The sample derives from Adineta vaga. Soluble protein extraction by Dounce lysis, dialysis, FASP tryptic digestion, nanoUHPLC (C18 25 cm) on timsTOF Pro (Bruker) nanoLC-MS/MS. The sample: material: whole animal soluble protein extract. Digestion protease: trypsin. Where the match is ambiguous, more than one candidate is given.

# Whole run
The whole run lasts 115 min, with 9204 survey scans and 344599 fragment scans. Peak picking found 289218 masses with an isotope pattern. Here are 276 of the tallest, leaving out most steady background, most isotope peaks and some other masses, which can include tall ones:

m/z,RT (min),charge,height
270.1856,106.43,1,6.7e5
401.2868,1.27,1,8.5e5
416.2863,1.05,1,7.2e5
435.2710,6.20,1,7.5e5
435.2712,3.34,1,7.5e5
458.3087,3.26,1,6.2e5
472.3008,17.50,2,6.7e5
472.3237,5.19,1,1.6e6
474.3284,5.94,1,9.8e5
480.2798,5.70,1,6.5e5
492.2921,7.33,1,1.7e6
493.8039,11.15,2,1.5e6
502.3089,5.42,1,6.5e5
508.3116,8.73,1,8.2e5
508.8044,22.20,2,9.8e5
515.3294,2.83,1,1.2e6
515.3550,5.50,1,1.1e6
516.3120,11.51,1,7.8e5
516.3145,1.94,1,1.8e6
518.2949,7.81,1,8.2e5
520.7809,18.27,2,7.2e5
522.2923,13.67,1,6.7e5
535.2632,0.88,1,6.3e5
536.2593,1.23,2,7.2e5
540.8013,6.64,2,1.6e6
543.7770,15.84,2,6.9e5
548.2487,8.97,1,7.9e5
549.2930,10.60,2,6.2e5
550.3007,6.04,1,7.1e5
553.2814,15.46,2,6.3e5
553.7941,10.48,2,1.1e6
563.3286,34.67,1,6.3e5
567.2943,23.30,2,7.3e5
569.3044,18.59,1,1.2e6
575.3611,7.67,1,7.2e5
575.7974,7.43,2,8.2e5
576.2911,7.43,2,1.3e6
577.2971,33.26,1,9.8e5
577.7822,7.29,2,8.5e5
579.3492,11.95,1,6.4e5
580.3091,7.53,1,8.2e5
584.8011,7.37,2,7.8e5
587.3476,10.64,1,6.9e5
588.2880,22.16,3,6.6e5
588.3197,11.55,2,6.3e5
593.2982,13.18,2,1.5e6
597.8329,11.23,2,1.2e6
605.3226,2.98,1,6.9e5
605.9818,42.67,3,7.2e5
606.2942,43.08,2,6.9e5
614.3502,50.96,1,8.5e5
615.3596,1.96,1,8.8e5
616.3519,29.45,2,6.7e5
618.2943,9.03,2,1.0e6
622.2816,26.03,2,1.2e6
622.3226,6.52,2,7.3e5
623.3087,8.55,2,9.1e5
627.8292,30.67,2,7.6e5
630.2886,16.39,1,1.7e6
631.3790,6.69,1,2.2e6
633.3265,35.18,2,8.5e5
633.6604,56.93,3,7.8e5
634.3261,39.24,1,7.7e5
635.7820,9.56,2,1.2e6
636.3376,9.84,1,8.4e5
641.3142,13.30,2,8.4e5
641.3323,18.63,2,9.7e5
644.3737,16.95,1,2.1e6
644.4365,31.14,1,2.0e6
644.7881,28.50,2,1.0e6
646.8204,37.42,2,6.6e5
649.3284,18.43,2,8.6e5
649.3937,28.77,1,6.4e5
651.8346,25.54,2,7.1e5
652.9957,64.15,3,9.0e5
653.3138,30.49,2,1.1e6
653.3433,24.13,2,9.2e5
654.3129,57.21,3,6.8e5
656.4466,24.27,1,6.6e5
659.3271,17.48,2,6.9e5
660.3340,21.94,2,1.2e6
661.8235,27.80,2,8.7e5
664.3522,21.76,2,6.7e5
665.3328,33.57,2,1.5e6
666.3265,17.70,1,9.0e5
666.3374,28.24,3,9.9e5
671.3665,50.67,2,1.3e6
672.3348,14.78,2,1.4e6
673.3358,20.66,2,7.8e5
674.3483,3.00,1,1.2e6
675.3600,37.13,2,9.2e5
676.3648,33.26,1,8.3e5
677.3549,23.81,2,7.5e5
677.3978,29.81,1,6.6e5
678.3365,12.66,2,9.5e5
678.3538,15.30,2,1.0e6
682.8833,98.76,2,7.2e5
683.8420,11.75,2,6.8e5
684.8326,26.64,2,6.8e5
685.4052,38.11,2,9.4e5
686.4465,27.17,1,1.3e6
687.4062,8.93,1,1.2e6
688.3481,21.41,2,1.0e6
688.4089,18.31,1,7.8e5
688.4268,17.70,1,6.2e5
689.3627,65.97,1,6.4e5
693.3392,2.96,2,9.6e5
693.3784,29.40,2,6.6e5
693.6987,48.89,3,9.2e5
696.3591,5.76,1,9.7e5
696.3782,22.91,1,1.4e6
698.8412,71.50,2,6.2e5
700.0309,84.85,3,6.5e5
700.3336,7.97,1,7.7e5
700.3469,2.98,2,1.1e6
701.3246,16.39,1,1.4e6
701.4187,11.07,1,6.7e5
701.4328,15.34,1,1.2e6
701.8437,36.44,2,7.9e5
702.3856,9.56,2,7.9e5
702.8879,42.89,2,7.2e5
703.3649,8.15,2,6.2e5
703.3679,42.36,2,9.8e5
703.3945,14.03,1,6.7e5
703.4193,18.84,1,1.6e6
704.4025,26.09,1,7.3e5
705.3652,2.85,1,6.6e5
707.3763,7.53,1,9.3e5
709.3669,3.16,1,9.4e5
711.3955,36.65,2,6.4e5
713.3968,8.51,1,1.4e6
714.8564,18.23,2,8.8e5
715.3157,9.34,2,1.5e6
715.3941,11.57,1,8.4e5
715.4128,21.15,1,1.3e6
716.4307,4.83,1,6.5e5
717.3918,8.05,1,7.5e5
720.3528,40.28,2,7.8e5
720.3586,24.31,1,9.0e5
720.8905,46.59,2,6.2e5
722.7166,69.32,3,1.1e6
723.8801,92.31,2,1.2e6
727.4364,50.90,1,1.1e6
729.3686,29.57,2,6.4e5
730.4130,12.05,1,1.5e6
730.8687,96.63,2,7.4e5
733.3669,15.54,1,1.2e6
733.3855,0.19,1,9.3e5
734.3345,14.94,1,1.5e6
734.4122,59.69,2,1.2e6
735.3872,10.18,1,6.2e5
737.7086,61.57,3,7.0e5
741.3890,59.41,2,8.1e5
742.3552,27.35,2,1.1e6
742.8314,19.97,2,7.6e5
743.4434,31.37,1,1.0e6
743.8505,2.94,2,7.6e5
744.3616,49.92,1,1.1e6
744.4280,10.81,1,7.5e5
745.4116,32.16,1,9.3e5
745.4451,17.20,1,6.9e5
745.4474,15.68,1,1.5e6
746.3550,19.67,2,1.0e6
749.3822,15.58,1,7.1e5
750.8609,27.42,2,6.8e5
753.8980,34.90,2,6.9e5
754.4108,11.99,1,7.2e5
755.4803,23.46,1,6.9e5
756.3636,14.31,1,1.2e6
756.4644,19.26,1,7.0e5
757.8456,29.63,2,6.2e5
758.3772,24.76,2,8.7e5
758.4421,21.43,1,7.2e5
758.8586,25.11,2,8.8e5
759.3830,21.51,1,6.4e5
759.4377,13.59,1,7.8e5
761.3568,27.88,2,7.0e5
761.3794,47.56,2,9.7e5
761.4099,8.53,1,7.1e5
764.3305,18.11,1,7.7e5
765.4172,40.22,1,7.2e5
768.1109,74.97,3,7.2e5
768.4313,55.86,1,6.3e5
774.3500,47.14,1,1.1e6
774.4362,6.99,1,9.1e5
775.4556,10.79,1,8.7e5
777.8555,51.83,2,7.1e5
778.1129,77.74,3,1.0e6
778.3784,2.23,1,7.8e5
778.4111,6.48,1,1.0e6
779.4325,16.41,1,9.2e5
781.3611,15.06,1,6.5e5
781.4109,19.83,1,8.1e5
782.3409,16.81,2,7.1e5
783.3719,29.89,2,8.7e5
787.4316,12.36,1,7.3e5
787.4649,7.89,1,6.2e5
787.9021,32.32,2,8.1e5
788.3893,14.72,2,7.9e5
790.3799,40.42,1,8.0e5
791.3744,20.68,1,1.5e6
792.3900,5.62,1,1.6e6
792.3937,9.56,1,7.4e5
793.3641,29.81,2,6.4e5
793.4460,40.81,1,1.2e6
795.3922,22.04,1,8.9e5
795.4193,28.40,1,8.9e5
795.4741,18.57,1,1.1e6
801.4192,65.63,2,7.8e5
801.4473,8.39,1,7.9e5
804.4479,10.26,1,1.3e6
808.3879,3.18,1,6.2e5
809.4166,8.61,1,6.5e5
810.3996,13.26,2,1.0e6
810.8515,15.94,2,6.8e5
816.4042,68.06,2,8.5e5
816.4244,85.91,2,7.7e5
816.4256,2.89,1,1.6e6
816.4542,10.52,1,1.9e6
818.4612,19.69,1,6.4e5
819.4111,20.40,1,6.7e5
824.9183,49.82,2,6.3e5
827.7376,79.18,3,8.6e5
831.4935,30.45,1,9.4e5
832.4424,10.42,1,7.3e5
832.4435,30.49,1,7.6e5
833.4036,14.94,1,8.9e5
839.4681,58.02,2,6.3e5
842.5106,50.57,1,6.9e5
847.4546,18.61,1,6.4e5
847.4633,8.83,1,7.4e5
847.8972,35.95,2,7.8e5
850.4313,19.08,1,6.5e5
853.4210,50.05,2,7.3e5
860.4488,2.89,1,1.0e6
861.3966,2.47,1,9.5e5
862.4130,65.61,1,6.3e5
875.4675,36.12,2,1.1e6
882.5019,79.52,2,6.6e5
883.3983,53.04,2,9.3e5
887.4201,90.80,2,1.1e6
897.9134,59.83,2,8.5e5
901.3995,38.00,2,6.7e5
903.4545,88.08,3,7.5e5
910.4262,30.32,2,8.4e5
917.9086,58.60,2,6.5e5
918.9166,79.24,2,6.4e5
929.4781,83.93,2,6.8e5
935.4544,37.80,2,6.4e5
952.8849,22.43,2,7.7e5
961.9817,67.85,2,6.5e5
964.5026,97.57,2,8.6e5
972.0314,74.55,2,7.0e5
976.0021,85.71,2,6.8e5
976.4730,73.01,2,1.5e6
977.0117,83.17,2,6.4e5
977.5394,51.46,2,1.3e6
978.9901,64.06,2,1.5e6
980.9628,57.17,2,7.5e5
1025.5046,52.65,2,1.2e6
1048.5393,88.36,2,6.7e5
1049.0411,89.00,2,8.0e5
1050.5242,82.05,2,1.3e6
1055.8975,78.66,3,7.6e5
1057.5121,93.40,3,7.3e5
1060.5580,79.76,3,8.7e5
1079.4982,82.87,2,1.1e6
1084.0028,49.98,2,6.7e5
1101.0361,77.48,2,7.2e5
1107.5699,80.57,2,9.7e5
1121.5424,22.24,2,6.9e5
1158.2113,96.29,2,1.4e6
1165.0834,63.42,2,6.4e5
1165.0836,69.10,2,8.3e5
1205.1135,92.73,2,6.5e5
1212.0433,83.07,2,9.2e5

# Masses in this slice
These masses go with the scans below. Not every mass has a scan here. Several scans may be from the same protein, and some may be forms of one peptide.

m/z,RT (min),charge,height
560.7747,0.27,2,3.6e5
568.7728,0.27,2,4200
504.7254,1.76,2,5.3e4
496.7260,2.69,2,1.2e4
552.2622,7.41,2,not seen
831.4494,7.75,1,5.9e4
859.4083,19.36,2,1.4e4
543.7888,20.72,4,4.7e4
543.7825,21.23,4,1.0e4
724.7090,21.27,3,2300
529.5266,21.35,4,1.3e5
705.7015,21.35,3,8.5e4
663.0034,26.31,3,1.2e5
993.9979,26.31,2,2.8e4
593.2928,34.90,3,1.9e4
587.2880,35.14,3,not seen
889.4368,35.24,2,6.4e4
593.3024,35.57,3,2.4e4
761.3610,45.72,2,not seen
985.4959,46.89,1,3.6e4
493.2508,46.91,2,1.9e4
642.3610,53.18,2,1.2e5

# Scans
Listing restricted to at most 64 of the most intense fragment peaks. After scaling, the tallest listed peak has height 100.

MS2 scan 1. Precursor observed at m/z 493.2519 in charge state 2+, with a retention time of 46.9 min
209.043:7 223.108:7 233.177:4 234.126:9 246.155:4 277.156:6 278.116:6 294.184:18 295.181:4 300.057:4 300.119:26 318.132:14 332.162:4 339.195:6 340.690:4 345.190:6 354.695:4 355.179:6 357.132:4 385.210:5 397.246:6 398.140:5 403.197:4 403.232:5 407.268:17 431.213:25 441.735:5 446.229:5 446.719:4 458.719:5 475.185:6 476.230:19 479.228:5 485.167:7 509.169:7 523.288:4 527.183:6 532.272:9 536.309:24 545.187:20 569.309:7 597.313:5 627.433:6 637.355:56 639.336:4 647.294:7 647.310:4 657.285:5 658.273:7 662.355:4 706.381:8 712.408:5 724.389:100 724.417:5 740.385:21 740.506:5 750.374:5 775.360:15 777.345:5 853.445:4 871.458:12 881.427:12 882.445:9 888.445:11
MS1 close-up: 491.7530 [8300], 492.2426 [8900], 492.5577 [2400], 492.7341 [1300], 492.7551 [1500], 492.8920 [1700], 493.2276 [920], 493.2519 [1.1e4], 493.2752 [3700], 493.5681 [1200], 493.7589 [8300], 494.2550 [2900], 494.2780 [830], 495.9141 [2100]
Candidate peptides:
* NFSTELFK [0.98]
Protein: Myosin heavy chain (EDS130_LOCUS17796, A0A814KYG7, Adineta ricciae)
Identified fragments:
a2: 234.126
y2-NH3: 277.156
y2: 294.184
int(STE-H2O): 300.119
int(STE): 318.132
y3: 407.268
int(STEL): 431.213
y4: 536.309
y5: 637.355
y6-H2O: 706.381
y6: 724.389
y7-H2O: 853.445
y7: 871.458

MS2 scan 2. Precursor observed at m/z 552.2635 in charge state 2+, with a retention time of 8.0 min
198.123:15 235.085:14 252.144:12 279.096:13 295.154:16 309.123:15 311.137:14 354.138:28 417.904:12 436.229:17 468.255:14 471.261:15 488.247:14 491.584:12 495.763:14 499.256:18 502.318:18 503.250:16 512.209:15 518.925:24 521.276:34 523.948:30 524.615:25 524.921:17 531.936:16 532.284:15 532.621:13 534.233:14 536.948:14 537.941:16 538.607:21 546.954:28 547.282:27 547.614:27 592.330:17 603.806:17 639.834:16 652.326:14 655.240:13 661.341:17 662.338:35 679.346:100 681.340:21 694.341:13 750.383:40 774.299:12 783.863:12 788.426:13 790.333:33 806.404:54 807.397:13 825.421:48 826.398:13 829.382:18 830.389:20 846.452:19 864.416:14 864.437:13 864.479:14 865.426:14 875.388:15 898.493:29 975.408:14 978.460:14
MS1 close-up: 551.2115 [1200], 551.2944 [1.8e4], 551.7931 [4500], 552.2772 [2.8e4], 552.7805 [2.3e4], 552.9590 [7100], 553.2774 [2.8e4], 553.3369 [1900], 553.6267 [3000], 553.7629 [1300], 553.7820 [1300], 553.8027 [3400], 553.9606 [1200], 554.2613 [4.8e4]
Candidate peptides:
* AN[Ammonia-loss]ANASAMDKK [0.50]
Protein: Myosin heavy chain (EDS130_LOCUS17796, A0A814KYG7, Adineta ricciae), if the peptide is right
Identified fragments:
b4: 354.138
b6: 512.209
y4: 521.276
y6-H2O: 661.341
y6: 679.346
y7: 750.383
y8: 864.416
y8 isotope: 865.426

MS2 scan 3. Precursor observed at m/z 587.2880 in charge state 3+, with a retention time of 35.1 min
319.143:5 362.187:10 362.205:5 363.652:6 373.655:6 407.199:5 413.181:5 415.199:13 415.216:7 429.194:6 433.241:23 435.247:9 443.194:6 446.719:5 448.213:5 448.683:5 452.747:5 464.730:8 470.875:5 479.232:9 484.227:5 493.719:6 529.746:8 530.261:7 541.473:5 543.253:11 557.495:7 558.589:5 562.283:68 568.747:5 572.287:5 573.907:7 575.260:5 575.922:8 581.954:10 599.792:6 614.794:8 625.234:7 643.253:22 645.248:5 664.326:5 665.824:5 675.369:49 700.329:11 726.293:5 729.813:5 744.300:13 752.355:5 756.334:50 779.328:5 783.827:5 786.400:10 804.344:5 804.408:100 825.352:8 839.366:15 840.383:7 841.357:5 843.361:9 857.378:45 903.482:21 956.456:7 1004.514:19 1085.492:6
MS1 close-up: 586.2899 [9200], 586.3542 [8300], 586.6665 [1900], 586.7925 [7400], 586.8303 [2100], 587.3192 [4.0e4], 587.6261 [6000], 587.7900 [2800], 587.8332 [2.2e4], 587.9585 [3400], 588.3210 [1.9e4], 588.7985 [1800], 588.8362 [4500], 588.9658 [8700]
Candidate peptides:
* QKC[Carbamidomethyl]ED[Dehydrated]ITVELEASQK [0.45]
* QKC[Carbamidomethyl]E[Dehydrated]DITVELEASQK [0.40]
Positional isomers that this scan does not fully resolve.
Protein: Myosin heavy chain (EDS130_LOCUS17796, A0A814KYG7, Adineta ricciae)
Identified fragments for the first candidate:
y3: 362.205
b7 2+: 429.194
y4: 433.241
b9 2+: 543.253
y5: 562.283
b10 2+: 599.792
b5-H2O: 625.234
b5: 643.253
b11 2+: 664.326
y6: 675.369
y13 2+: 752.355
b6: 756.334
y7-H2O: 786.400
y7: 804.408
b7-H2O: 839.366
b7: 857.378
y8: 903.482
b8: 956.456
y9: 1004.514
b9: 1085.492

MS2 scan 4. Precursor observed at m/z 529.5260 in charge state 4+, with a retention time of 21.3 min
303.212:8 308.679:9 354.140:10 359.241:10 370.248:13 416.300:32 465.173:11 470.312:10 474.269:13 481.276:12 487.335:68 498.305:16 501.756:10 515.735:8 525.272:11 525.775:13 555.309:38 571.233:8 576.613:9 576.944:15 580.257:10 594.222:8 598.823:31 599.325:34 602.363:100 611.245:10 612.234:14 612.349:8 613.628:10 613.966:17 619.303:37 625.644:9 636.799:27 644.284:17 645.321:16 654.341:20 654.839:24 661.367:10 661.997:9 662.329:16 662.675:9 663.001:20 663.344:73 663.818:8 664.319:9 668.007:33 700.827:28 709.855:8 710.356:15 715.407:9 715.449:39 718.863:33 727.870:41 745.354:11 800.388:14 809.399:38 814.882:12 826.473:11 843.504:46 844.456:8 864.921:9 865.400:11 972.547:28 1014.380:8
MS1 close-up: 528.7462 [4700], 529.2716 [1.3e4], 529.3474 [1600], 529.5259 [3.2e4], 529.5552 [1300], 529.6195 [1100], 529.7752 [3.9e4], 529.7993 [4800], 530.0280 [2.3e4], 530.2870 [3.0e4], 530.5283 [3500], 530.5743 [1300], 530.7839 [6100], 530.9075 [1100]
Candidate peptides:
* LKQQYEESHEQIDALRK [0.50]
* IKQQYEESHEQIDALRK [0.50]
I/L variants: identical fragment masses.
Protein: Myosin heavy chain (EDS130_LOCUS17796, A0A814KYG7, Adineta ricciae)
Identified fragments for the first candidate:
y2: 303.212
int(ESH): 354.140
b3: 370.248
y3: 416.300
y4-NH3: 470.312
b4-NH3: 481.276
y4: 487.335
b4: 498.305
precursor-NH3 4+: 525.272
y9 2+: 555.309
y10 2+: 598.823
y10 2+ isotope: 599.325
y5: 602.363
b10 2+: 636.799
y11-H2O 2+: 654.341
y11-NH3 2+: 654.839
b5: 661.367
y11 2+: 663.344
y16 3+: 668.007
b11 2+: 700.827
y6: 715.449
y12-H2O 2+: 718.863
y12 2+: 727.870
y13-H2O 2+: 800.388
y13 2+: 809.399
b13 2+: 814.882
y7-NH3: 826.473
y7: 843.504
y14-NH3 2+: 864.921
y8: 972.547

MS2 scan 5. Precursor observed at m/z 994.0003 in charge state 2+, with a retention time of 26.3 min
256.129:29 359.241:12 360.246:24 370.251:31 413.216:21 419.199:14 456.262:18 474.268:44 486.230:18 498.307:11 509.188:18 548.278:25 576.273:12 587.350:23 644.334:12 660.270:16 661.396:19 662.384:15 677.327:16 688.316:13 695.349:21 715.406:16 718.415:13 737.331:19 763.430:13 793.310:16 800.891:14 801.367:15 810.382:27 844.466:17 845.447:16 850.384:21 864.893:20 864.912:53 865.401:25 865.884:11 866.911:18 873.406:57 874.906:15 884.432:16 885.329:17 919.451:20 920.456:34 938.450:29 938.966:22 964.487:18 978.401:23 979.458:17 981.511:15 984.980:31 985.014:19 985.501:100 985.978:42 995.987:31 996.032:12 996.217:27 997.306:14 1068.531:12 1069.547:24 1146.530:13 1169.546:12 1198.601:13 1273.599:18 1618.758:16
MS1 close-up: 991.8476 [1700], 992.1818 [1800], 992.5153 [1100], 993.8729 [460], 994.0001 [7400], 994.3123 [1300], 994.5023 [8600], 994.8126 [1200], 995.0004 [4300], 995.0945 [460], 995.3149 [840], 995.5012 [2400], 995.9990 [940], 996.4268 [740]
Candidate peptides:
* LKQQYEESHEQIDALR [0.50]
* IKQQYEESHEQIDALR [0.50]
I/L variants: identical fragment masses.
Protein: Myosin heavy chain (EDS130_LOCUS17796, A0A814KYG7, Adineta ricciae)
Identified fragments for the first candidate:
y3: 359.241
b3: 370.251
y4-H2O: 456.262
y4: 474.268
b4: 498.307
int(YEES): 509.188
y5: 587.350
b5-NH3: 644.334
y6: 715.406
y7: 844.466
b14 2+: 850.384
y14-NH3 2+: 864.893
y14-NH3 2+ isotope: 865.401
y14 2+: 873.406
b7: 919.451
y8-NH3: 964.487
y8: 981.511
precursor-H2O 2+: 984.980
precursor-NH3 2+: 985.501
y9: 1068.531

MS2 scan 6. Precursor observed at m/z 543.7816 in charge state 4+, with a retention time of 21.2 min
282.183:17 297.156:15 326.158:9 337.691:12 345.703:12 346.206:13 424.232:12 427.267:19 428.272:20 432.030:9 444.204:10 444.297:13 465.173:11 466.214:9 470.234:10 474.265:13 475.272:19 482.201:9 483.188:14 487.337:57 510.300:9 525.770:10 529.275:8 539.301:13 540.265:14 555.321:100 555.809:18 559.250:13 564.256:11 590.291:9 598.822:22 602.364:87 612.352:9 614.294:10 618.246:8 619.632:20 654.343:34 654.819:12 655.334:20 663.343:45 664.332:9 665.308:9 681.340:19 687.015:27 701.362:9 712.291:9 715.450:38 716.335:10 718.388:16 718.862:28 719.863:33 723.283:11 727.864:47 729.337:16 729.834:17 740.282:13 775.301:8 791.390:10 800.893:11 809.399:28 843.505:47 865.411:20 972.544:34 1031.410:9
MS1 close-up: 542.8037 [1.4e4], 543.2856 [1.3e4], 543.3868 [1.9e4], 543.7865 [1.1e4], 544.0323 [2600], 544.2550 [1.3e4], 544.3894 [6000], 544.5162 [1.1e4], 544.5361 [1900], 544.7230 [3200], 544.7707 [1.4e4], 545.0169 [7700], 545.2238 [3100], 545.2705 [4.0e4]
Candidate peptides:
* LK[Carbamidomethyl]QQYEESHEQIDALRK [0.55]
* [Carbamidomethyl]-LKQQYEESHEQIDALRK [0.10]
* [Carbamidomethyl]-IKQQYEESHEQIDALRK [0.10]
Protein: Myosin heavy chain (EDS130_LOCUS17796, A0A814KYG7, Adineta ricciae), if the peptide is right
Identified fragments for the first candidate:
b2-NH3: 282.183
b3: 427.267
int(SHEQ): 482.201
y4: 487.337
b4: 555.321
y10 2+: 598.822
y5: 602.364
y11-H2O 2+: 654.343
y11 2+: 663.343
b10 2+: 665.308
y16 3+: 687.015
b5-NH3: 701.362
y6: 715.450
b5: 718.388
y12-H2O 2+: 718.862
y12 2+: 727.864
b11 2+: 729.337
b11 2+ isotope: 729.834
y13-NH3 2+: 800.893
y13 2+: 809.399
y7: 843.505
y8: 972.544

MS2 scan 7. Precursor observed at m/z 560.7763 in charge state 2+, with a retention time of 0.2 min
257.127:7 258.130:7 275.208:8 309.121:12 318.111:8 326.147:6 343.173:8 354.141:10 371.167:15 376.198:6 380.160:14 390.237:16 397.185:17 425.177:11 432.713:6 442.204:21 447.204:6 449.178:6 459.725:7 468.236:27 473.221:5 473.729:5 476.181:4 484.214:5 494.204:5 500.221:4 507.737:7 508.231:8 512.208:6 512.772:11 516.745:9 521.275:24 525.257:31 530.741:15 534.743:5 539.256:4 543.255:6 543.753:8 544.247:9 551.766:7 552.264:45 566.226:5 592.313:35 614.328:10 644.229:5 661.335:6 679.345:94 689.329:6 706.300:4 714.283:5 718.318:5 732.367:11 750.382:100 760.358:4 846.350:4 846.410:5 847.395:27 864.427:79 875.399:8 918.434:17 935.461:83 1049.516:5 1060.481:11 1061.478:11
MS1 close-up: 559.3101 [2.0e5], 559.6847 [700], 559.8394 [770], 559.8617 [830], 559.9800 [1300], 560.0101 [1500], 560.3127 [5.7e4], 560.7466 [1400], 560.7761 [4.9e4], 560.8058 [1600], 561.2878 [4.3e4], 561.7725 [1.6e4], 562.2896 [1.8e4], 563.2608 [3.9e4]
Candidate peptides:
* ANANASAMDKK [0.99]
Protein: Myosin heavy chain (EDS130_LOCUS17796, A0A814KYG7, Adineta ricciae)
Identified fragments:
b3: 257.127
y2: 275.208
int(AMD): 318.111
a4: 343.173
b4-NH3: 354.141
b4: 371.167
y3: 390.237
b5-NH3: 425.177
y8 2+: 432.713
b5: 442.204
y9-NH3 2+: 459.725
y9 2+: 468.236
b6-NH3: 512.208
y10-NH3 2+: 516.745
y4: 521.275
y10 2+: 525.257
precursor-H2O 2+: 551.766
precursor-NH3 2+: 552.264
y5: 592.313
y6-H2O: 661.335
y6: 679.345
b8-NH3: 714.283
y7-H2O: 732.367
y7: 750.382
b9: 846.350
y8-H2O: 846.410
y8-NH3: 847.395
y8: 864.427
y9-NH3: 918.434
y9: 935.461
y10: 1049.516

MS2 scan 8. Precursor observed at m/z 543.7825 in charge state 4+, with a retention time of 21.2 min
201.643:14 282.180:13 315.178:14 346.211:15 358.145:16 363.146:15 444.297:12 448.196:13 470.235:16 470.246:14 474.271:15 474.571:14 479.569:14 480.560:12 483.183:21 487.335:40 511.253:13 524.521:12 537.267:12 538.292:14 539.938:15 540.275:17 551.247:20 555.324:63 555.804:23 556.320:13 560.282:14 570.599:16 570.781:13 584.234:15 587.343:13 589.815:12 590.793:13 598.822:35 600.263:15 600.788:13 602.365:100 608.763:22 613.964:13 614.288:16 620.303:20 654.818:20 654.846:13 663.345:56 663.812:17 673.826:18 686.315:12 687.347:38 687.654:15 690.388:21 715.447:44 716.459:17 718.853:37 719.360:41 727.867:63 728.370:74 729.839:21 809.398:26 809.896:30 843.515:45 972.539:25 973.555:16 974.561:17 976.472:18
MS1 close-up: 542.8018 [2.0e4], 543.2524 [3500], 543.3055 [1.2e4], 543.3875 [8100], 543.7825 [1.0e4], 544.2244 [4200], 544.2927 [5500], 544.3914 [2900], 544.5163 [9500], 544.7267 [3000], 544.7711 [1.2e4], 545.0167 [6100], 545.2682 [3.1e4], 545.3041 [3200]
Candidate peptides:
* LK[Carbamidomethyl]QQYEESHEQIDALRK [0.65]
Protein: Myosin heavy chain (EDS130_LOCUS17796, A0A814KYG7, Adineta ricciae), if the peptide is right
Identified fragments:
b2-NH3: 282.180
int(EESH): 483.183
y4: 487.335
b4-NH3: 538.292
y13 3+: 539.938
y13 3+ isotope: 540.275
b4: 555.324
y10-H2O 2+: 589.815
y10 2+: 598.822
b9 2+: 600.788
y5: 602.365
y11 2+: 663.345
y6: 715.447
y12-H2O 2+: 718.853
y12-NH3 2+: 719.360
y12 2+: 727.867
y12 2+ isotope: 728.370
y13 2+: 809.398
y13 2+ isotope: 809.896
y7: 843.515
y8: 972.539
b7: 976.472

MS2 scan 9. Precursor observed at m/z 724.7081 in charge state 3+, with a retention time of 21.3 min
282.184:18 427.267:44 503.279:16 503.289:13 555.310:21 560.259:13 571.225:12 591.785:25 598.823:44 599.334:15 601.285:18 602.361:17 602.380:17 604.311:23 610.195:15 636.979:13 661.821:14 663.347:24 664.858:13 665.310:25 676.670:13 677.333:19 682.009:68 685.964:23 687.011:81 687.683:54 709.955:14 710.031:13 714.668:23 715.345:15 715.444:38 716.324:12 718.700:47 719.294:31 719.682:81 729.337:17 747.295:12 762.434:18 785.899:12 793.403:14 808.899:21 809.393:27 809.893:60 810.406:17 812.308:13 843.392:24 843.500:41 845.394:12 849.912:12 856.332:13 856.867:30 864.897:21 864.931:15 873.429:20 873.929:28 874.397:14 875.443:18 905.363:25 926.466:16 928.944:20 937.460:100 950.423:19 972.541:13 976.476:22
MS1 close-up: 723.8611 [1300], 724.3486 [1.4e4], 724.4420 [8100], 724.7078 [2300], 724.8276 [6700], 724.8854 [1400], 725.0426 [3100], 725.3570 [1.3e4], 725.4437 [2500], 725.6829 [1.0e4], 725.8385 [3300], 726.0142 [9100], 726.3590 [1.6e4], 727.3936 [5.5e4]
Candidate peptides:
* LK[Carbamidomethyl]QQYEESHEQIDALRK [0.60]
* [Carbamidomethyl]-LKQQYEESHEQIDALRK [0.05]
* [Carbamidomethyl]-IKQQYEESHEQIDALRK [0.05]
Protein: Myosin heavy chain (EDS130_LOCUS17796, A0A814KYG7, Adineta ricciae), if the peptide is right
Identified fragments for the first candidate:
b2-NH3: 282.184
b3: 427.267
y9 2+: 555.310
b9-H2O 2+: 591.785
y10 2+: 598.823
y5: 602.361
y11 2+: 663.347
b10 2+: 665.310
y16 3+: 687.011
y6: 715.444
precursor-H2O 3+: 718.700
b11 2+: 729.337
y13 2+: 809.393
b13 2+: 843.392
y7: 843.500
y14-NH3 2+: 864.897
y14 2+: 873.429
y14 2+ isotope: 873.929
y15-NH3 2+: 928.944
y15 2+: 937.460
y8: 972.541
b7: 976.476

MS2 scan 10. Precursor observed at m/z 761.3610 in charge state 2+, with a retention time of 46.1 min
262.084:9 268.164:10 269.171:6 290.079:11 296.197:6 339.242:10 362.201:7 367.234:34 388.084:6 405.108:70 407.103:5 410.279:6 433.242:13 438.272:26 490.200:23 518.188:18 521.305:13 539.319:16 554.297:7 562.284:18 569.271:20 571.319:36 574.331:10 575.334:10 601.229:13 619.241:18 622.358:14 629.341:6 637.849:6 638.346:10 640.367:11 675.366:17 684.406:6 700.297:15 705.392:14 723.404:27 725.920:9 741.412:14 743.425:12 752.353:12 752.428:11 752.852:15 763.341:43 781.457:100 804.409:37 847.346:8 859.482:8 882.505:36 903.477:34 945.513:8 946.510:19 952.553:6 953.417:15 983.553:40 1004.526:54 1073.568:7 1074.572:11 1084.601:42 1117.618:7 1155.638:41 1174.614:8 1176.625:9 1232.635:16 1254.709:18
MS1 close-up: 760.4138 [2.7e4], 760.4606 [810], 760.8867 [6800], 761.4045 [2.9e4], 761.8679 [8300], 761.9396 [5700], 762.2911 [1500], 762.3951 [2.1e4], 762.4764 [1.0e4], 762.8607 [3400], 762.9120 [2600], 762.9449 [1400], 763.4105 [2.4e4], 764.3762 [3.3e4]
Candidate peptides:
* C[Carbamidomethyl]EDITVELEASQK [0.99]
Protein: Myosin heavy chain (EDS130_LOCUS17796, A0A814KYG7, Adineta ricciae)
Identified fragments:
a2: 262.084
b2: 290.079
y3: 362.201
b3: 405.108
y4: 433.242
a4: 490.200
b4: 518.188
y5: 562.284
b5-H2O: 601.229
b5: 619.241
y6: 675.366
b6-H2O: 700.297
precursor-H2O 2+: 752.353
precursor-NH3 2+: 752.852
y7: 804.409
b7: 847.346
y8: 903.477
y9: 1004.526
y10: 1117.618
y11: 1232.635

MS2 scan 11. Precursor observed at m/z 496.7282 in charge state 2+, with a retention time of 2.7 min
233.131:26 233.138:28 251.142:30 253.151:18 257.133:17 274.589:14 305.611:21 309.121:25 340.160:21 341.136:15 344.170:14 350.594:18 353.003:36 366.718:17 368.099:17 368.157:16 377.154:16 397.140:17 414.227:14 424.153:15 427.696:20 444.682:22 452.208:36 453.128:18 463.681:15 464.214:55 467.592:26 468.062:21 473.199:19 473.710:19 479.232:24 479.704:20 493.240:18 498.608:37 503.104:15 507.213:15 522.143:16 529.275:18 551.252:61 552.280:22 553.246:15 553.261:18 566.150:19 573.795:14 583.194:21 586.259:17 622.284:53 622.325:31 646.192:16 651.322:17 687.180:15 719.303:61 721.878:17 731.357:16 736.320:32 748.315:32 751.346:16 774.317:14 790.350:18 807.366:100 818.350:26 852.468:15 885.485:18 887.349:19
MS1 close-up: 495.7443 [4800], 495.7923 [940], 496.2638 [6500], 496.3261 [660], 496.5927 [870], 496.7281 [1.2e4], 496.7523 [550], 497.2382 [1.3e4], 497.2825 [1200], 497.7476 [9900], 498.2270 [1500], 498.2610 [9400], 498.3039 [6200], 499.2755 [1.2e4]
Relative to scan 7, the neutral mass is about 128.10 Da lighter. Shifted by that mass: that scan's y5 to 464.214 (y4 here), y6 to 551.252 (y5 here), y7 to 622.284 (y6 here), y8 to 736.320 (y7 here), y9 to 807.366 (y8 here).
Candidate peptides:
* ANANASAMDK [0.99]
Protein: Myosin heavy chain (EDS130_LOCUS17796, A0A814KYG7, Adineta ricciae)
Identified fragments:
y9-H2O 2+: 452.208
y4: 464.214
y5: 551.252
y6: 622.284
y7-NH3: 719.303
y7: 736.320
y8-NH3: 790.350
y8: 807.366

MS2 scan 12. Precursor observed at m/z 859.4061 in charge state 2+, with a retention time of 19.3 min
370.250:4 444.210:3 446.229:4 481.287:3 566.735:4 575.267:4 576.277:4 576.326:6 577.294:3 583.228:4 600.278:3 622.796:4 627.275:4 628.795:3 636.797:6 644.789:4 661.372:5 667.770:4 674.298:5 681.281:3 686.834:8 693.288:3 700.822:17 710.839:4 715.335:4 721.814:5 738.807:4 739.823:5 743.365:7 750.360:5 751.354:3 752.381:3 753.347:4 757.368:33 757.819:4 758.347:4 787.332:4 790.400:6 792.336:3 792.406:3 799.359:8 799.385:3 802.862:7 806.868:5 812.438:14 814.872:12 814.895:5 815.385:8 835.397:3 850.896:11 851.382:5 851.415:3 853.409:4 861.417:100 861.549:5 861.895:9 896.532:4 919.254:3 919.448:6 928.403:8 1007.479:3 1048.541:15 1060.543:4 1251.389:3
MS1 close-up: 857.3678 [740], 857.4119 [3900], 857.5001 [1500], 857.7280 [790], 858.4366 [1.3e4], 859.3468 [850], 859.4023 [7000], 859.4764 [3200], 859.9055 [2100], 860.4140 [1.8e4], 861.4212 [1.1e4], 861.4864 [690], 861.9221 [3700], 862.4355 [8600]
Candidate peptides:
* LKQQYEESHEQIDA [0.50]
* IKQQYEESHEQIDA [0.50]
I/L variants: identical fragment masses.
Protein: Myosin heavy chain (EDS130_LOCUS17796, A0A814KYG7, Adineta ricciae)
Identified fragments for the first candidate:
b3: 370.250
y4: 446.229
y5: 575.267
b10 2+: 636.797
b5: 661.372
b11 2+: 700.822
y12 2+: 738.807
b12 2+: 757.368
b6: 790.400
y7: 799.359
y13 2+: 802.862
b13 2+: 814.872
precursor-NH3 2+: 850.896
b7: 919.448
y8: 928.403

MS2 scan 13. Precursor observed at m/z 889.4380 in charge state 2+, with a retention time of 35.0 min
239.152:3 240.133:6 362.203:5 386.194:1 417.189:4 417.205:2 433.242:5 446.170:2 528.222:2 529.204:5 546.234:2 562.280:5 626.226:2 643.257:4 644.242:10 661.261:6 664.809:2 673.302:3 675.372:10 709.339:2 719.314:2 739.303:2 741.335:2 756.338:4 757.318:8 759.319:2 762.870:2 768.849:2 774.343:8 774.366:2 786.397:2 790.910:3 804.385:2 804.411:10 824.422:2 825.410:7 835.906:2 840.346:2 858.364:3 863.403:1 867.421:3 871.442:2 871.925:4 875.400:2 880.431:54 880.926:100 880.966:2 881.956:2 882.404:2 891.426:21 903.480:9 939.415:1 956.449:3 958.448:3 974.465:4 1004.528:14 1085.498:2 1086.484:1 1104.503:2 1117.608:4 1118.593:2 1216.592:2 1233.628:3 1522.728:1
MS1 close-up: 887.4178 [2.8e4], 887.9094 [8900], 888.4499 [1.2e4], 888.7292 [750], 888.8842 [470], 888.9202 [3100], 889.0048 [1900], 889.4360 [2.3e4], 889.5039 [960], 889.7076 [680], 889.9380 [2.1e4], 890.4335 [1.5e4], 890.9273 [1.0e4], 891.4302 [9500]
Relative to scan 10, the neutral mass is about 256.15 Da heavier. The peaks in common include scan 10's y3, y4, y5, y6, y7, y8, y9 and y10. Shifted by that mass: scan 10's b2 to 546.234 (b4 here), b3 to 661.261 (b5 here), b4 to 774.343 (b6 here), b5 to 875.400 (b7 here).
Candidate peptides:
* QKC[Carbamidomethyl]EDITVELEASQK [0.99]
Protein: Myosin heavy chain (EDS130_LOCUS17796, A0A814KYG7, Adineta ricciae)
Identified fragments:
b2-H2O: 239.152
b2-NH3: 240.133
y3: 362.203
b3: 417.189
y4: 433.242
b4-H2O: 528.222
b4-NH3: 529.204
b4: 546.234
y5: 562.280
b5-H2O: 643.257
b5-NH3: 644.242
b5: 661.261
b11-NH3 2+: 664.809
y6: 675.372
b6-H2O: 756.338
b6-NH3: 757.318
b6: 774.343
y7-H2O: 786.397
y7: 804.411
y14 2+: 825.410
b7-NH3: 858.364
b7: 875.400
precursor-H2O 2+: 880.431
precursor-NH3 2+: 880.926
y8: 903.480
b8-H2O: 956.449
b8: 974.465
y9: 1004.528
b9-H2O: 1085.498
b9-NH3: 1086.484
y10: 1117.608
b10: 1216.592

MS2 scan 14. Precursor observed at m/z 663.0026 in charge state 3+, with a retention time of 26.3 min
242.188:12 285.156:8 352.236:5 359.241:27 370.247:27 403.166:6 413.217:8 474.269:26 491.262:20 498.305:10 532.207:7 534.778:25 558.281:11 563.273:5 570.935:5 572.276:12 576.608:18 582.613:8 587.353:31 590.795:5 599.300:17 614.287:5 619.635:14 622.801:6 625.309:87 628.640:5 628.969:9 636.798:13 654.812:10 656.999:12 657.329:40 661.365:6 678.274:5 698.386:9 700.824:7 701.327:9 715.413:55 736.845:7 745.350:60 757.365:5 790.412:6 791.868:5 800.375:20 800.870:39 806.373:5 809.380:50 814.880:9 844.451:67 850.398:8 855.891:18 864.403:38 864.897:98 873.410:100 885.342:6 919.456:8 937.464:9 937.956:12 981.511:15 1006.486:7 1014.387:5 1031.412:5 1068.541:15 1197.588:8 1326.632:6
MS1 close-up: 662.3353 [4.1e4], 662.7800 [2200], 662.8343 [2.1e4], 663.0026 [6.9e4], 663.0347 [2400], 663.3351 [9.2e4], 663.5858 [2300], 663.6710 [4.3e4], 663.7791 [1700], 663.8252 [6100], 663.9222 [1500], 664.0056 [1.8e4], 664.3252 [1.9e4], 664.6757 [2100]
Candidate peptides:
* LKQQYEESHEQIDALR [0.50]
* IKQQYEESHEQIDALR [0.50]
I/L variants: identical fragment masses.
Protein: Myosin heavy chain (EDS130_LOCUS17796, A0A814KYG7, Adineta ricciae)
Identified fragments for the first candidate:
b2: 242.188
b3-H2O: 352.236
y3: 359.241
b3: 370.247
y4: 474.269
y8 2+: 491.262
b4: 498.305
y9 2+: 534.778
b9-H2O 2+: 563.273
b9 2+: 572.276
y14 3+: 582.613
y5: 587.353
y10 2+: 599.300
y15 3+: 625.309
b10 2+: 636.798
y11-H2O 2+: 654.812
precursor-H2O 3+: 656.999
precursor-NH3 3+: 657.329
b5: 661.365
y6-NH3: 698.386
b11 2+: 700.824
b11 2+ isotope: 701.327
y6: 715.413
y12-NH3 2+: 736.845
y12 2+: 745.350
b12 2+: 757.365
b6: 790.412
y13-H2O 2+: 800.375
y13-NH3 2+: 800.870
b13-NH3 2+: 806.373
y13 2+: 809.380
b13 2+: 814.880
y7: 844.451
b14 2+: 850.398
y14-H2O 2+: 864.403
y14-NH3 2+: 864.897
y14 2+: 873.410
b7: 919.456
y15 2+: 937.464
y8: 981.511
b8: 1006.486
y9: 1068.541
y10: 1197.588
y11: 1326.632

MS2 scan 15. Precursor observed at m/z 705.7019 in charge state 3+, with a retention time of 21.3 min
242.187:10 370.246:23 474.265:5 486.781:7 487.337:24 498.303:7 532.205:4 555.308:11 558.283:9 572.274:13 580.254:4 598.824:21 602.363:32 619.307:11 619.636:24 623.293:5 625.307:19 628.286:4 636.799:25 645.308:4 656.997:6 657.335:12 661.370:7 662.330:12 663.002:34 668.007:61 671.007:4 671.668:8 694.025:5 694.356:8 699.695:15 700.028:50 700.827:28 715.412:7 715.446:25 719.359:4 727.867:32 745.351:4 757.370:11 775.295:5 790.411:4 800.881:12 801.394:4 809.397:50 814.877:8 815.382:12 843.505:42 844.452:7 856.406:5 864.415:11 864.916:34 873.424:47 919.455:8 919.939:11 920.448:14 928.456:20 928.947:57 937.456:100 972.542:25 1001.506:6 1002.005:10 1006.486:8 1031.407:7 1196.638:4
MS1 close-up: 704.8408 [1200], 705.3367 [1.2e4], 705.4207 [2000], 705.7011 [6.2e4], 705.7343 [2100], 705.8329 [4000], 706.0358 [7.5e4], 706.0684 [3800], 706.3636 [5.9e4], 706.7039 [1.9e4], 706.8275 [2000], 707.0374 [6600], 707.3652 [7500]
Candidate peptides:
* LKQQYEESHEQIDALRK [0.50]
* IKQQYEESHEQIDALRK [0.50]
I/L variants: identical fragment masses.
Protein: Myosin heavy chain (EDS130_LOCUS17796, A0A814KYG7, Adineta ricciae)
Identified fragments for the first candidate:
b2: 242.187
b3: 370.246
y8 2+: 486.781
y4: 487.337
b4: 498.303
y9 2+: 555.308
b9 2+: 572.274
y10 2+: 598.824
y5: 602.363
y15 3+: 625.307
b10-NH3 2+: 628.286
b10 2+: 636.799
b5: 661.370
y16 3+: 668.007
precursor-H2O 3+: 699.695
precursor-NH3 3+: 700.028
b11 2+: 700.827
y6: 715.446
y12-NH3 2+: 719.359
y12 2+: 727.867
b12 2+: 757.370
b6: 790.411
y13-NH3 2+: 800.881
y13 2+: 809.397
b13 2+: 814.877
b13 2+ isotope: 815.382
y7: 843.505
y14-H2O 2+: 864.415
y14-NH3 2+: 864.916
y14 2+: 873.424
b7: 919.455
y15-H2O 2+: 928.456
y15-NH3 2+: 928.947
y15 2+: 937.456
y8: 972.542
y16 2+: 1001.506
y16 2+ isotope: 1002.005
b8: 1006.486
y10: 1196.638

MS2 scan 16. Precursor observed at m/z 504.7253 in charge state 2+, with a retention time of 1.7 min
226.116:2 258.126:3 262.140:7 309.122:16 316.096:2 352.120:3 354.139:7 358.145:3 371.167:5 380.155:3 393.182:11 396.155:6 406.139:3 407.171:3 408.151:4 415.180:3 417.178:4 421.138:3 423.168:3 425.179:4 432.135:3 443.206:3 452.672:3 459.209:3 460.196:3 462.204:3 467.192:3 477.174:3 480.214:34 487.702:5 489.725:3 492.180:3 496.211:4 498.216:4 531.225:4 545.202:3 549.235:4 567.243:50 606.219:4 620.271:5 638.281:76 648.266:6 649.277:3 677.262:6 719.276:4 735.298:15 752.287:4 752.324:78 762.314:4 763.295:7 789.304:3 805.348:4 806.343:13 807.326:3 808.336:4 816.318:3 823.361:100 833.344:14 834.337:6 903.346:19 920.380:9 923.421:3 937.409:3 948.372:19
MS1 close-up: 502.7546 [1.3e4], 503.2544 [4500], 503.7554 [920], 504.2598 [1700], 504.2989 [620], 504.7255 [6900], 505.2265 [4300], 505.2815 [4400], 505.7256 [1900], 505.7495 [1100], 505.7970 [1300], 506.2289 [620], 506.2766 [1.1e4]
Compared with scan 11, the neutral mass is about 15.99 Da heavier. Shifted by that mass: scan 11's y4 to 480.214, y5 to 567.243, y6 to 638.281, y7 to 752.324, y8 to 823.361.
Candidate peptides:
* ANANASAM[Oxidation]DK [0.99]
Protein: Myosin heavy chain (EDS130_LOCUS17796, A0A814KYG7, Adineta ricciae)
Identified fragments:
y2: 262.140
b4-NH3: 354.139
b4: 371.167
int(SAM[Oxidation]D): 421.138
b5-NH3: 425.179
y9-H2O 2+: 460.196
y4-H2O: 462.204
y4: 480.214
precursor-NH3 2+: 496.211
y5-H2O: 549.235
y5: 567.243
y6-H2O: 620.271
y6: 638.281
y7-NH3: 735.298
y7: 752.324
y8-H2O: 805.348
y8: 823.361
y9-NH3: 920.380
y9: 937.409

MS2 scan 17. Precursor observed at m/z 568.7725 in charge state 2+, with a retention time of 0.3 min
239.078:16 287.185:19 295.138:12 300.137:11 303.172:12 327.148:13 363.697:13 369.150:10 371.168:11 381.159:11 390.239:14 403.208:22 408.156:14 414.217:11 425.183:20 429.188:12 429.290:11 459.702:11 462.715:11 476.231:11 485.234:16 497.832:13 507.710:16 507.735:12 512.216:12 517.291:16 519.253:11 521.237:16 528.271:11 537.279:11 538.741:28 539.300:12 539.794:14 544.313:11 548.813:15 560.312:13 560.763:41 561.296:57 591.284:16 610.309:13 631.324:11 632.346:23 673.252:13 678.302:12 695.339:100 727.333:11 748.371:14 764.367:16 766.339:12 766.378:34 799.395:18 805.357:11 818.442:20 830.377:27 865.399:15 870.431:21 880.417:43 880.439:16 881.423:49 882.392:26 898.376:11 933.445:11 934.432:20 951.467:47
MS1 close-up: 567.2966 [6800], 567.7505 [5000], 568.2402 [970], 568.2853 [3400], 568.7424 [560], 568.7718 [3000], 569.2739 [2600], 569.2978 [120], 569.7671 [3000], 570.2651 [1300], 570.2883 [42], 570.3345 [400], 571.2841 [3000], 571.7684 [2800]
Compared with scan 7, this peptide measures about 15.99 Da heavier. Recurring here: that scan's b4 and y3. Moved by the same mass: that scan's y4 to 537.279, y6 to 695.339, y7 to 766.378, y8 to 880.417, y9 to 951.467.
Candidate peptides:
* ANANASAM[Oxidation]DKK [0.99]
Protein: Myosin heavy chain (EDS130_LOCUS17796, A0A814KYG7, Adineta ricciae)
Identified fragments:
b4: 371.168
y3: 390.239
b5-NH3: 425.183
y9 2+: 476.231
b6-NH3: 512.216
y4-H2O: 519.253
y4: 537.279
y5-CH4SO: 544.313
y5-NH3: 591.284
y6-NH3: 678.302
y6: 695.339
y7-H2O: 748.371
y7: 766.378
y8: 880.417
y9-H2O: 933.445
y9-NH3: 934.432
y9: 951.467

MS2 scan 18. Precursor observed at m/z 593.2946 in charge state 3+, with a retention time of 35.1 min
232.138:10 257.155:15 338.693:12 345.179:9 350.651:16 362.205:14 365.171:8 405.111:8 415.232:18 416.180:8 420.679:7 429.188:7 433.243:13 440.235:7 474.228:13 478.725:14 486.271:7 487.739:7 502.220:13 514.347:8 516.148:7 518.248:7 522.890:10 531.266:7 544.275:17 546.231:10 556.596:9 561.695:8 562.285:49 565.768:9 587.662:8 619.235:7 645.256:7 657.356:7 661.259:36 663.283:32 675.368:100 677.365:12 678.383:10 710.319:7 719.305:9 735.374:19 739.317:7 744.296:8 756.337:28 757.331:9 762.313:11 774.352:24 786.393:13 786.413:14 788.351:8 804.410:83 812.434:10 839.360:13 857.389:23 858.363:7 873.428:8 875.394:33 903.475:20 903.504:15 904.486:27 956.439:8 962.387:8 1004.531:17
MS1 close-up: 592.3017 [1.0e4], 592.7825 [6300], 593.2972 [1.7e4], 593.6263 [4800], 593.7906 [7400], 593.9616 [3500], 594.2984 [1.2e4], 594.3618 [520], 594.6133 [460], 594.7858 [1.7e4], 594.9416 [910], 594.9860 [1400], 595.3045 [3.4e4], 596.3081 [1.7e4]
Same neutral mass as scan 13, in a different charge state and at about the same time. Recurring here: scan 13's b7, y3, y4, y5, y6, y7, y8 and y9.
Candidate peptides:
* QKC[Carbamidomethyl]EDITVELEASQK [0.99]
Protein: Myosin heavy chain (EDS130_LOCUS17796, A0A814KYG7, Adineta ricciae)
Identified fragments:
y3-NH3: 345.179
y3: 362.205
int(C[Carbamidomethyl]ED): 405.111
y4-H2O: 415.232
int(EASQ): 416.180
b7-H2O 2+: 429.188
y4: 433.243
b8-H2O 2+: 478.725
b8 2+: 487.739
y5-H2O: 544.275
b4: 546.231
y5: 562.285
y6-H2O: 657.356
b5: 661.259
y6: 675.368
b6-H2O: 756.337
b6-NH3: 757.331
b6: 774.352
y7-H2O: 786.393
y7: 804.410
b7-H2O: 857.389
b7-NH3: 858.363
b7: 875.394
y8: 903.475
b8-H2O: 956.439
y9: 1004.531

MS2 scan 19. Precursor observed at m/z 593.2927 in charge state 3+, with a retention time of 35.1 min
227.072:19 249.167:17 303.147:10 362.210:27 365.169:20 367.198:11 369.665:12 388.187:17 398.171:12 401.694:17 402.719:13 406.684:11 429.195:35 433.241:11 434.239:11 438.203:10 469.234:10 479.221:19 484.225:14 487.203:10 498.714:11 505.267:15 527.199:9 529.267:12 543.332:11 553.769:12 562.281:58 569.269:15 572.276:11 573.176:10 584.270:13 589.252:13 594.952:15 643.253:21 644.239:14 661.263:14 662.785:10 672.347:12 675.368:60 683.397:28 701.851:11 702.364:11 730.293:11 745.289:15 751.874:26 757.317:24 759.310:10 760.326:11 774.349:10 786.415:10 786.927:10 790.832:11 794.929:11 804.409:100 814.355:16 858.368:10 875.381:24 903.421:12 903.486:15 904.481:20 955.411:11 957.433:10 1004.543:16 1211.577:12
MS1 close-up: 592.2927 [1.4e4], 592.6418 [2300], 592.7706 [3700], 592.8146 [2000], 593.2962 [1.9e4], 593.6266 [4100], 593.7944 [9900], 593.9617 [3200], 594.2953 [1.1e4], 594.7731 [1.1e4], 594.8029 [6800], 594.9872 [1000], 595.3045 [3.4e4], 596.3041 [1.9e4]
Same neutral mass as scan 13, at another charge and at about the same time. The peaks in common include that scan's b7, y3, y4, y5, y6, y7, y8 and y9.
Candidate peptides:
* QKC[Carbamidomethyl]EDITVELEASQK [0.99]
Protein: Myosin heavy chain (EDS130_LOCUS17796, A0A814KYG7, Adineta ricciae)
Identified fragments:
y3: 362.210
b7-H2O 2+: 429.195
y4: 433.241
b7 2+: 438.203
b8-NH3 2+: 479.221
y5: 562.281
b5-H2O: 643.253
b5-NH3: 644.239
b5: 661.263
y12-H2O 2+: 672.347
y6: 675.368
b6-NH3: 757.317
b6: 774.349
y7: 804.409
b7-NH3: 858.368
b7: 875.381
y8: 903.486
b8-NH3: 957.433
y9: 1004.543

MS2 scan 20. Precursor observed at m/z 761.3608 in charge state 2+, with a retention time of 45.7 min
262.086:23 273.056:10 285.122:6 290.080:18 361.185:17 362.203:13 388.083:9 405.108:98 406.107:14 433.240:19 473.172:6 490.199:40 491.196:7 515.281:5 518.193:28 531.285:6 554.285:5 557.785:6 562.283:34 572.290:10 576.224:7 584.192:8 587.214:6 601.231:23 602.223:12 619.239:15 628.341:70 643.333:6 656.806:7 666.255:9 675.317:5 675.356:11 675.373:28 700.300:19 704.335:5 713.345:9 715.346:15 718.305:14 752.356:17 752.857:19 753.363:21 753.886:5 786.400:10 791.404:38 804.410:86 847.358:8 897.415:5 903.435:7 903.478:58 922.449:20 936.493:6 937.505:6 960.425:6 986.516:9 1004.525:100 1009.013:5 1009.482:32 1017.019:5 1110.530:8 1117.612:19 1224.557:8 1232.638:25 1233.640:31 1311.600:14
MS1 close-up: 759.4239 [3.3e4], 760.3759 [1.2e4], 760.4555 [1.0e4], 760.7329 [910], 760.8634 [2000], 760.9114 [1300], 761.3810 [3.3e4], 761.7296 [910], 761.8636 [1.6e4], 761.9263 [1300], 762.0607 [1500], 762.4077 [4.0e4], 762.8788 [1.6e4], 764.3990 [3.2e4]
The same precursor as scan 10 and at about the same time. Shared peaks include that scan's y4, y5, y6, y7, y8, y9, y10 and y11.
Candidate peptides:
* C[Carbamidomethyl]EDITVELEASQK [0.99]
Protein: Myosin heavy chain (EDS130_LOCUS17796, A0A814KYG7, Adineta ricciae)
Identified fragments:
a2: 262.086
b2: 290.080
y3: 362.203
b3: 405.108
y4: 433.240
a4: 490.199
b4: 518.193
y5: 562.283
b5-H2O: 601.231
b5: 619.239
y6: 675.373
b6-H2O: 700.300
b6: 718.305
precursor-H2O 2+: 752.356
precursor-H2O 2+ isotope: 752.857
precursor-H2O 2+ 2nd isotope: 753.363
y7-H2O: 786.400
y7: 804.410
b7: 847.358
y8: 903.478
y9-H2O: 986.516
y9: 1004.525
y10: 1117.612
y11: 1232.638
y11 isotope: 1233.640

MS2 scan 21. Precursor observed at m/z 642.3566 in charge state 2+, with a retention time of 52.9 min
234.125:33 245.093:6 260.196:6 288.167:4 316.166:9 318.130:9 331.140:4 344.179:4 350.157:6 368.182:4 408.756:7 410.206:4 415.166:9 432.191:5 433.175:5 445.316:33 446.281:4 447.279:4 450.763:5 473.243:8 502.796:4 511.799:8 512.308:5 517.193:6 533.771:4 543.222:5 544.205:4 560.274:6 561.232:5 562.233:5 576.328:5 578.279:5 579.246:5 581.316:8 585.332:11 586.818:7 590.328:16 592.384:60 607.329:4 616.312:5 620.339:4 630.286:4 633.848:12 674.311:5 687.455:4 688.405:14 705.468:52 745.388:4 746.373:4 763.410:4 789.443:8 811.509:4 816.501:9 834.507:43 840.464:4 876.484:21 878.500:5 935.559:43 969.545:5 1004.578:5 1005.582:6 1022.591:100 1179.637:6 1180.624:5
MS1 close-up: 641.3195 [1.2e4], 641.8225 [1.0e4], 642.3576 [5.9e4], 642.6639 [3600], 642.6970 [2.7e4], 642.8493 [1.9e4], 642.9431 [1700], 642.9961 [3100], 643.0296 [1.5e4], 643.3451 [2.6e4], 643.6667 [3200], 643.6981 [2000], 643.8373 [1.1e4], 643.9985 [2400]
Against scan 1, the neutral mass is about 298.21 Da heavier. Moved by the same mass: scan 1's y2 to 592.384 (y4 here), y3 to 705.468 (y5 here), y4 to 834.507 (y6 here), y5 to 935.559 (y7 here), y6 to 1022.591 (y8 here).
Candidate peptides:
* NFSTELFK[Carbamidomethyl]LK [0.85]
Protein: Myosin heavy chain (EDS130_LOCUS17796, A0A814KYG7, Adineta ricciae)
Identified fragments:
a2: 234.125
b2-NH3: 245.093
y2: 260.196
int(STE): 318.130
b3-H2O: 331.140
y6-H2O 2+: 408.756
b4-H2O: 432.191
b4-NH3: 433.175
y3: 445.316
int(LFK[Carbamidomethyl]): 446.281
y8-H2O 2+: 502.796
y8 2+: 511.799
b5-H2O: 561.232
y9-H2O 2+: 576.328
b5: 579.246
y9 2+: 585.332
y4: 592.384
precursor-NH3 2+: 633.848
b6-H2O: 674.311
y5: 705.468
y6-H2O: 816.501
y6: 834.507
y7: 935.559
y8-H2O: 1004.578
y8-H2O isotope: 1005.582
y8: 1022.591

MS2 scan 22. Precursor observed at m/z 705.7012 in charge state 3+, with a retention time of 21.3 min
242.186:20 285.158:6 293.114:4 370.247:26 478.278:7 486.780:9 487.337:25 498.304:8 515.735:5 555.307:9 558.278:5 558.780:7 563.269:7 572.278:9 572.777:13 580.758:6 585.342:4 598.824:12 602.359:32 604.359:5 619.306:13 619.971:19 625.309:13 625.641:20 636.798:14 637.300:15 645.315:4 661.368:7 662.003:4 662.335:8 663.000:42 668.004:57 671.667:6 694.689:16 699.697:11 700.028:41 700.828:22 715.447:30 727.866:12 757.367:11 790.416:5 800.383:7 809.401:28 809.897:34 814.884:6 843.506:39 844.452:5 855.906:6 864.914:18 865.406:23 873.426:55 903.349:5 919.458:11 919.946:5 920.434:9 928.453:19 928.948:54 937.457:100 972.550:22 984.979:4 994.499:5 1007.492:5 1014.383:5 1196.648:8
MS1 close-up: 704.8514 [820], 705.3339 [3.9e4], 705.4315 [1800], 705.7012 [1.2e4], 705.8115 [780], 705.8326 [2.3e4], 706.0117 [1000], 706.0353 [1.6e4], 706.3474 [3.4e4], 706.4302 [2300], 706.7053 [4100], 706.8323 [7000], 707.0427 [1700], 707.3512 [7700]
Candidate peptides:
* LKQQYEESHEQIDALRK [0.50]
* IKQQYEESHEQIDALRK [0.50]
I/L variants: identical fragment masses.
Protein: Myosin heavy chain (EDS130_LOCUS17796, A0A814KYG7, Adineta ricciae)
Identified fragments for the first candidate:
b2: 242.186
int(YE): 293.114
b3: 370.247
y8 2+: 486.780
y4: 487.337
b4: 498.304
y9 2+: 555.307
b9-H2O 2+: 563.269
b9 2+: 572.278
y5-NH3: 585.342
y10 2+: 598.824
y5: 602.359
y15 3+: 625.309
y15 3+ isotope: 625.641
b10 2+: 636.798
b10 2+ isotope: 637.300
b5: 661.368
y16 3+: 668.004
precursor-H2O 3+: 699.697
precursor-NH3 3+: 700.028
b11 2+: 700.828
y6: 715.447
y12 2+: 727.866
b12 2+: 757.367
b6: 790.416
y13-H2O 2+: 800.383
y13 2+: 809.401
y13 2+ isotope: 809.897
b13 2+: 814.884
y7: 843.506
y14-NH3 2+: 864.914
y14 2+: 873.426
b7: 919.458
y15-H2O 2+: 928.453
y15-NH3 2+: 928.948
y15 2+: 937.457
y8: 972.550
y10: 1196.648

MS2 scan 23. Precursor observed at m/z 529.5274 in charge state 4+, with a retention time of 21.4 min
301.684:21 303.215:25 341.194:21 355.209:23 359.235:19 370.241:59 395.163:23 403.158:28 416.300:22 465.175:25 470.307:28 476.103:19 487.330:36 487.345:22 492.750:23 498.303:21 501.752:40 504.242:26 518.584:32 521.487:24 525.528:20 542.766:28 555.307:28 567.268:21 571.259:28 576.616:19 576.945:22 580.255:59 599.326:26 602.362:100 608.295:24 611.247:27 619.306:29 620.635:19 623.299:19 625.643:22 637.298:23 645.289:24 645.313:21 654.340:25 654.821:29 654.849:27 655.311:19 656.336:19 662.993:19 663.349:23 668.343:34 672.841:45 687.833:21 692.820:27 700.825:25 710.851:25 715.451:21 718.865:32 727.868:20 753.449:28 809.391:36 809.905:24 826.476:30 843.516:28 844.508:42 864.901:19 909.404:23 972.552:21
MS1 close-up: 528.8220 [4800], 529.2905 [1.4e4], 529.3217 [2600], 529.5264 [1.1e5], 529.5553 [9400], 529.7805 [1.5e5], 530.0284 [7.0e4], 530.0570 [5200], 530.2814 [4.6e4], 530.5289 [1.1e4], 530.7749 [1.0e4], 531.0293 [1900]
Candidate peptides:
* LKQQYEESHEQIDALRK [0.50]
* IKQQYEESHEQIDALRK [0.50]
I/L variants: identical fragment masses.
Protein: Myosin heavy chain (EDS130_LOCUS17796, A0A814KYG7, Adineta ricciae)
Identified fragments for the first candidate:
y5 2+: 301.684
y2: 303.215
b3: 370.241
y3: 416.300
y4-NH3: 470.307
y4: 487.330
b4: 498.303
y9 2+: 555.307
b14 3+: 567.268
y5: 602.362
y11-H2O 2+: 654.340
y11-NH3 2+: 654.821
y11 2+: 663.349
b11 2+: 700.825
y6: 715.451
y12-H2O 2+: 718.865
y12 2+: 727.868
y13 2+: 809.391
y7-NH3: 826.476
y7: 843.516
y14-NH3 2+: 864.901
y8: 972.552

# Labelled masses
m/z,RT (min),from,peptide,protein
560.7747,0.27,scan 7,ANANASAMDKK,Myosin heavy chain (A0A814KYG7)
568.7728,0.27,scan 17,ANANASAM[Oxidation]DKK,Myosin heavy chain (A0A814KYG7)
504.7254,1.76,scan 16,ANANASAM[Oxidation]DK,Myosin heavy chain (A0A814KYG7)
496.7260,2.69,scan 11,ANANASAMDK,Myosin heavy chain (A0A814KYG7)
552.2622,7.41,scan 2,AN[Ammonia-loss]ANASAMDKK (only a guess),"Myosin heavy chain (A0A814KYG7), if the peptide is right"
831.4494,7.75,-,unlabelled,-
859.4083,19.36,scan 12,LKQQYEESHEQIDA (I or L uncertain),Myosin heavy chain (A0A814KYG7)
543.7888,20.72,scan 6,LK[Carbamidomethyl]QQYEESHEQIDALRK (uncertain),"Myosin heavy chain (A0A814KYG7), if the peptide is right"
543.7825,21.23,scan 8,LK[Carbamidomethyl]QQYEESHEQIDALRK (uncertain),"Myosin heavy chain (A0A814KYG7), if the peptide is right"
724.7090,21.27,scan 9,LK[Carbamidomethyl]QQYEESHEQIDALRK (uncertain),"Myosin heavy chain (A0A814KYG7), if the peptide is right"
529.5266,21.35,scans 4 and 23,LKQQYEESHEQIDALRK (I or L uncertain),Myosin heavy chain (A0A814KYG7)
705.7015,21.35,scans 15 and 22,LKQQYEESHEQIDALRK (I or L uncertain),Myosin heavy chain (A0A814KYG7)
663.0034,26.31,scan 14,LKQQYEESHEQIDALR (I or L uncertain),Myosin heavy chain (A0A814KYG7)
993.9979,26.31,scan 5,LKQQYEESHEQIDALR (I or L uncertain),Myosin heavy chain (A0A814KYG7)
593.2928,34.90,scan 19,QKC[Carbamidomethyl]EDITVELEASQK,Myosin heavy chain (A0A814KYG7)
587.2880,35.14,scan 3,QKC[Carbamidomethyl]ED[Dehydrated]ITVELEASQK (site uncertain),Myosin heavy chain (A0A814KYG7)
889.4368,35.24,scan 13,QKC[Carbamidomethyl]EDITVELEASQK,Myosin heavy chain (A0A814KYG7)
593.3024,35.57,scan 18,QKC[Carbamidomethyl]EDITVELEASQK,Myosin heavy chain (A0A814KYG7)
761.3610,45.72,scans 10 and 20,C[Carbamidomethyl]EDITVELEASQK,Myosin heavy chain (A0A814KYG7)
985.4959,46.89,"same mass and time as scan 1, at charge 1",NFSTELFK,Myosin heavy chain (A0A814KYG7)
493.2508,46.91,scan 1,NFSTELFK,Myosin heavy chain (A0A814KYG7)
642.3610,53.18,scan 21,NFSTELFK[Carbamidomethyl]LK,Myosin heavy chain (A0A814KYG7)

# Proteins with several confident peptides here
- Scans 1, 3, 4, 5, 7, 10, 11, 12, 13, 14, 15, 16, 17, 18, 19, 20, 21, 22 and 23: 9 peptides of Myosin heavy chain (EDS130_LOCUS17796, A0A814KYG7, Adineta ricciae). These scans cover residues 1785-1795, 1808-1822 and 1826-1850 of its 2309 residues. Scans 2, 6, 8 and 9 may belong here too.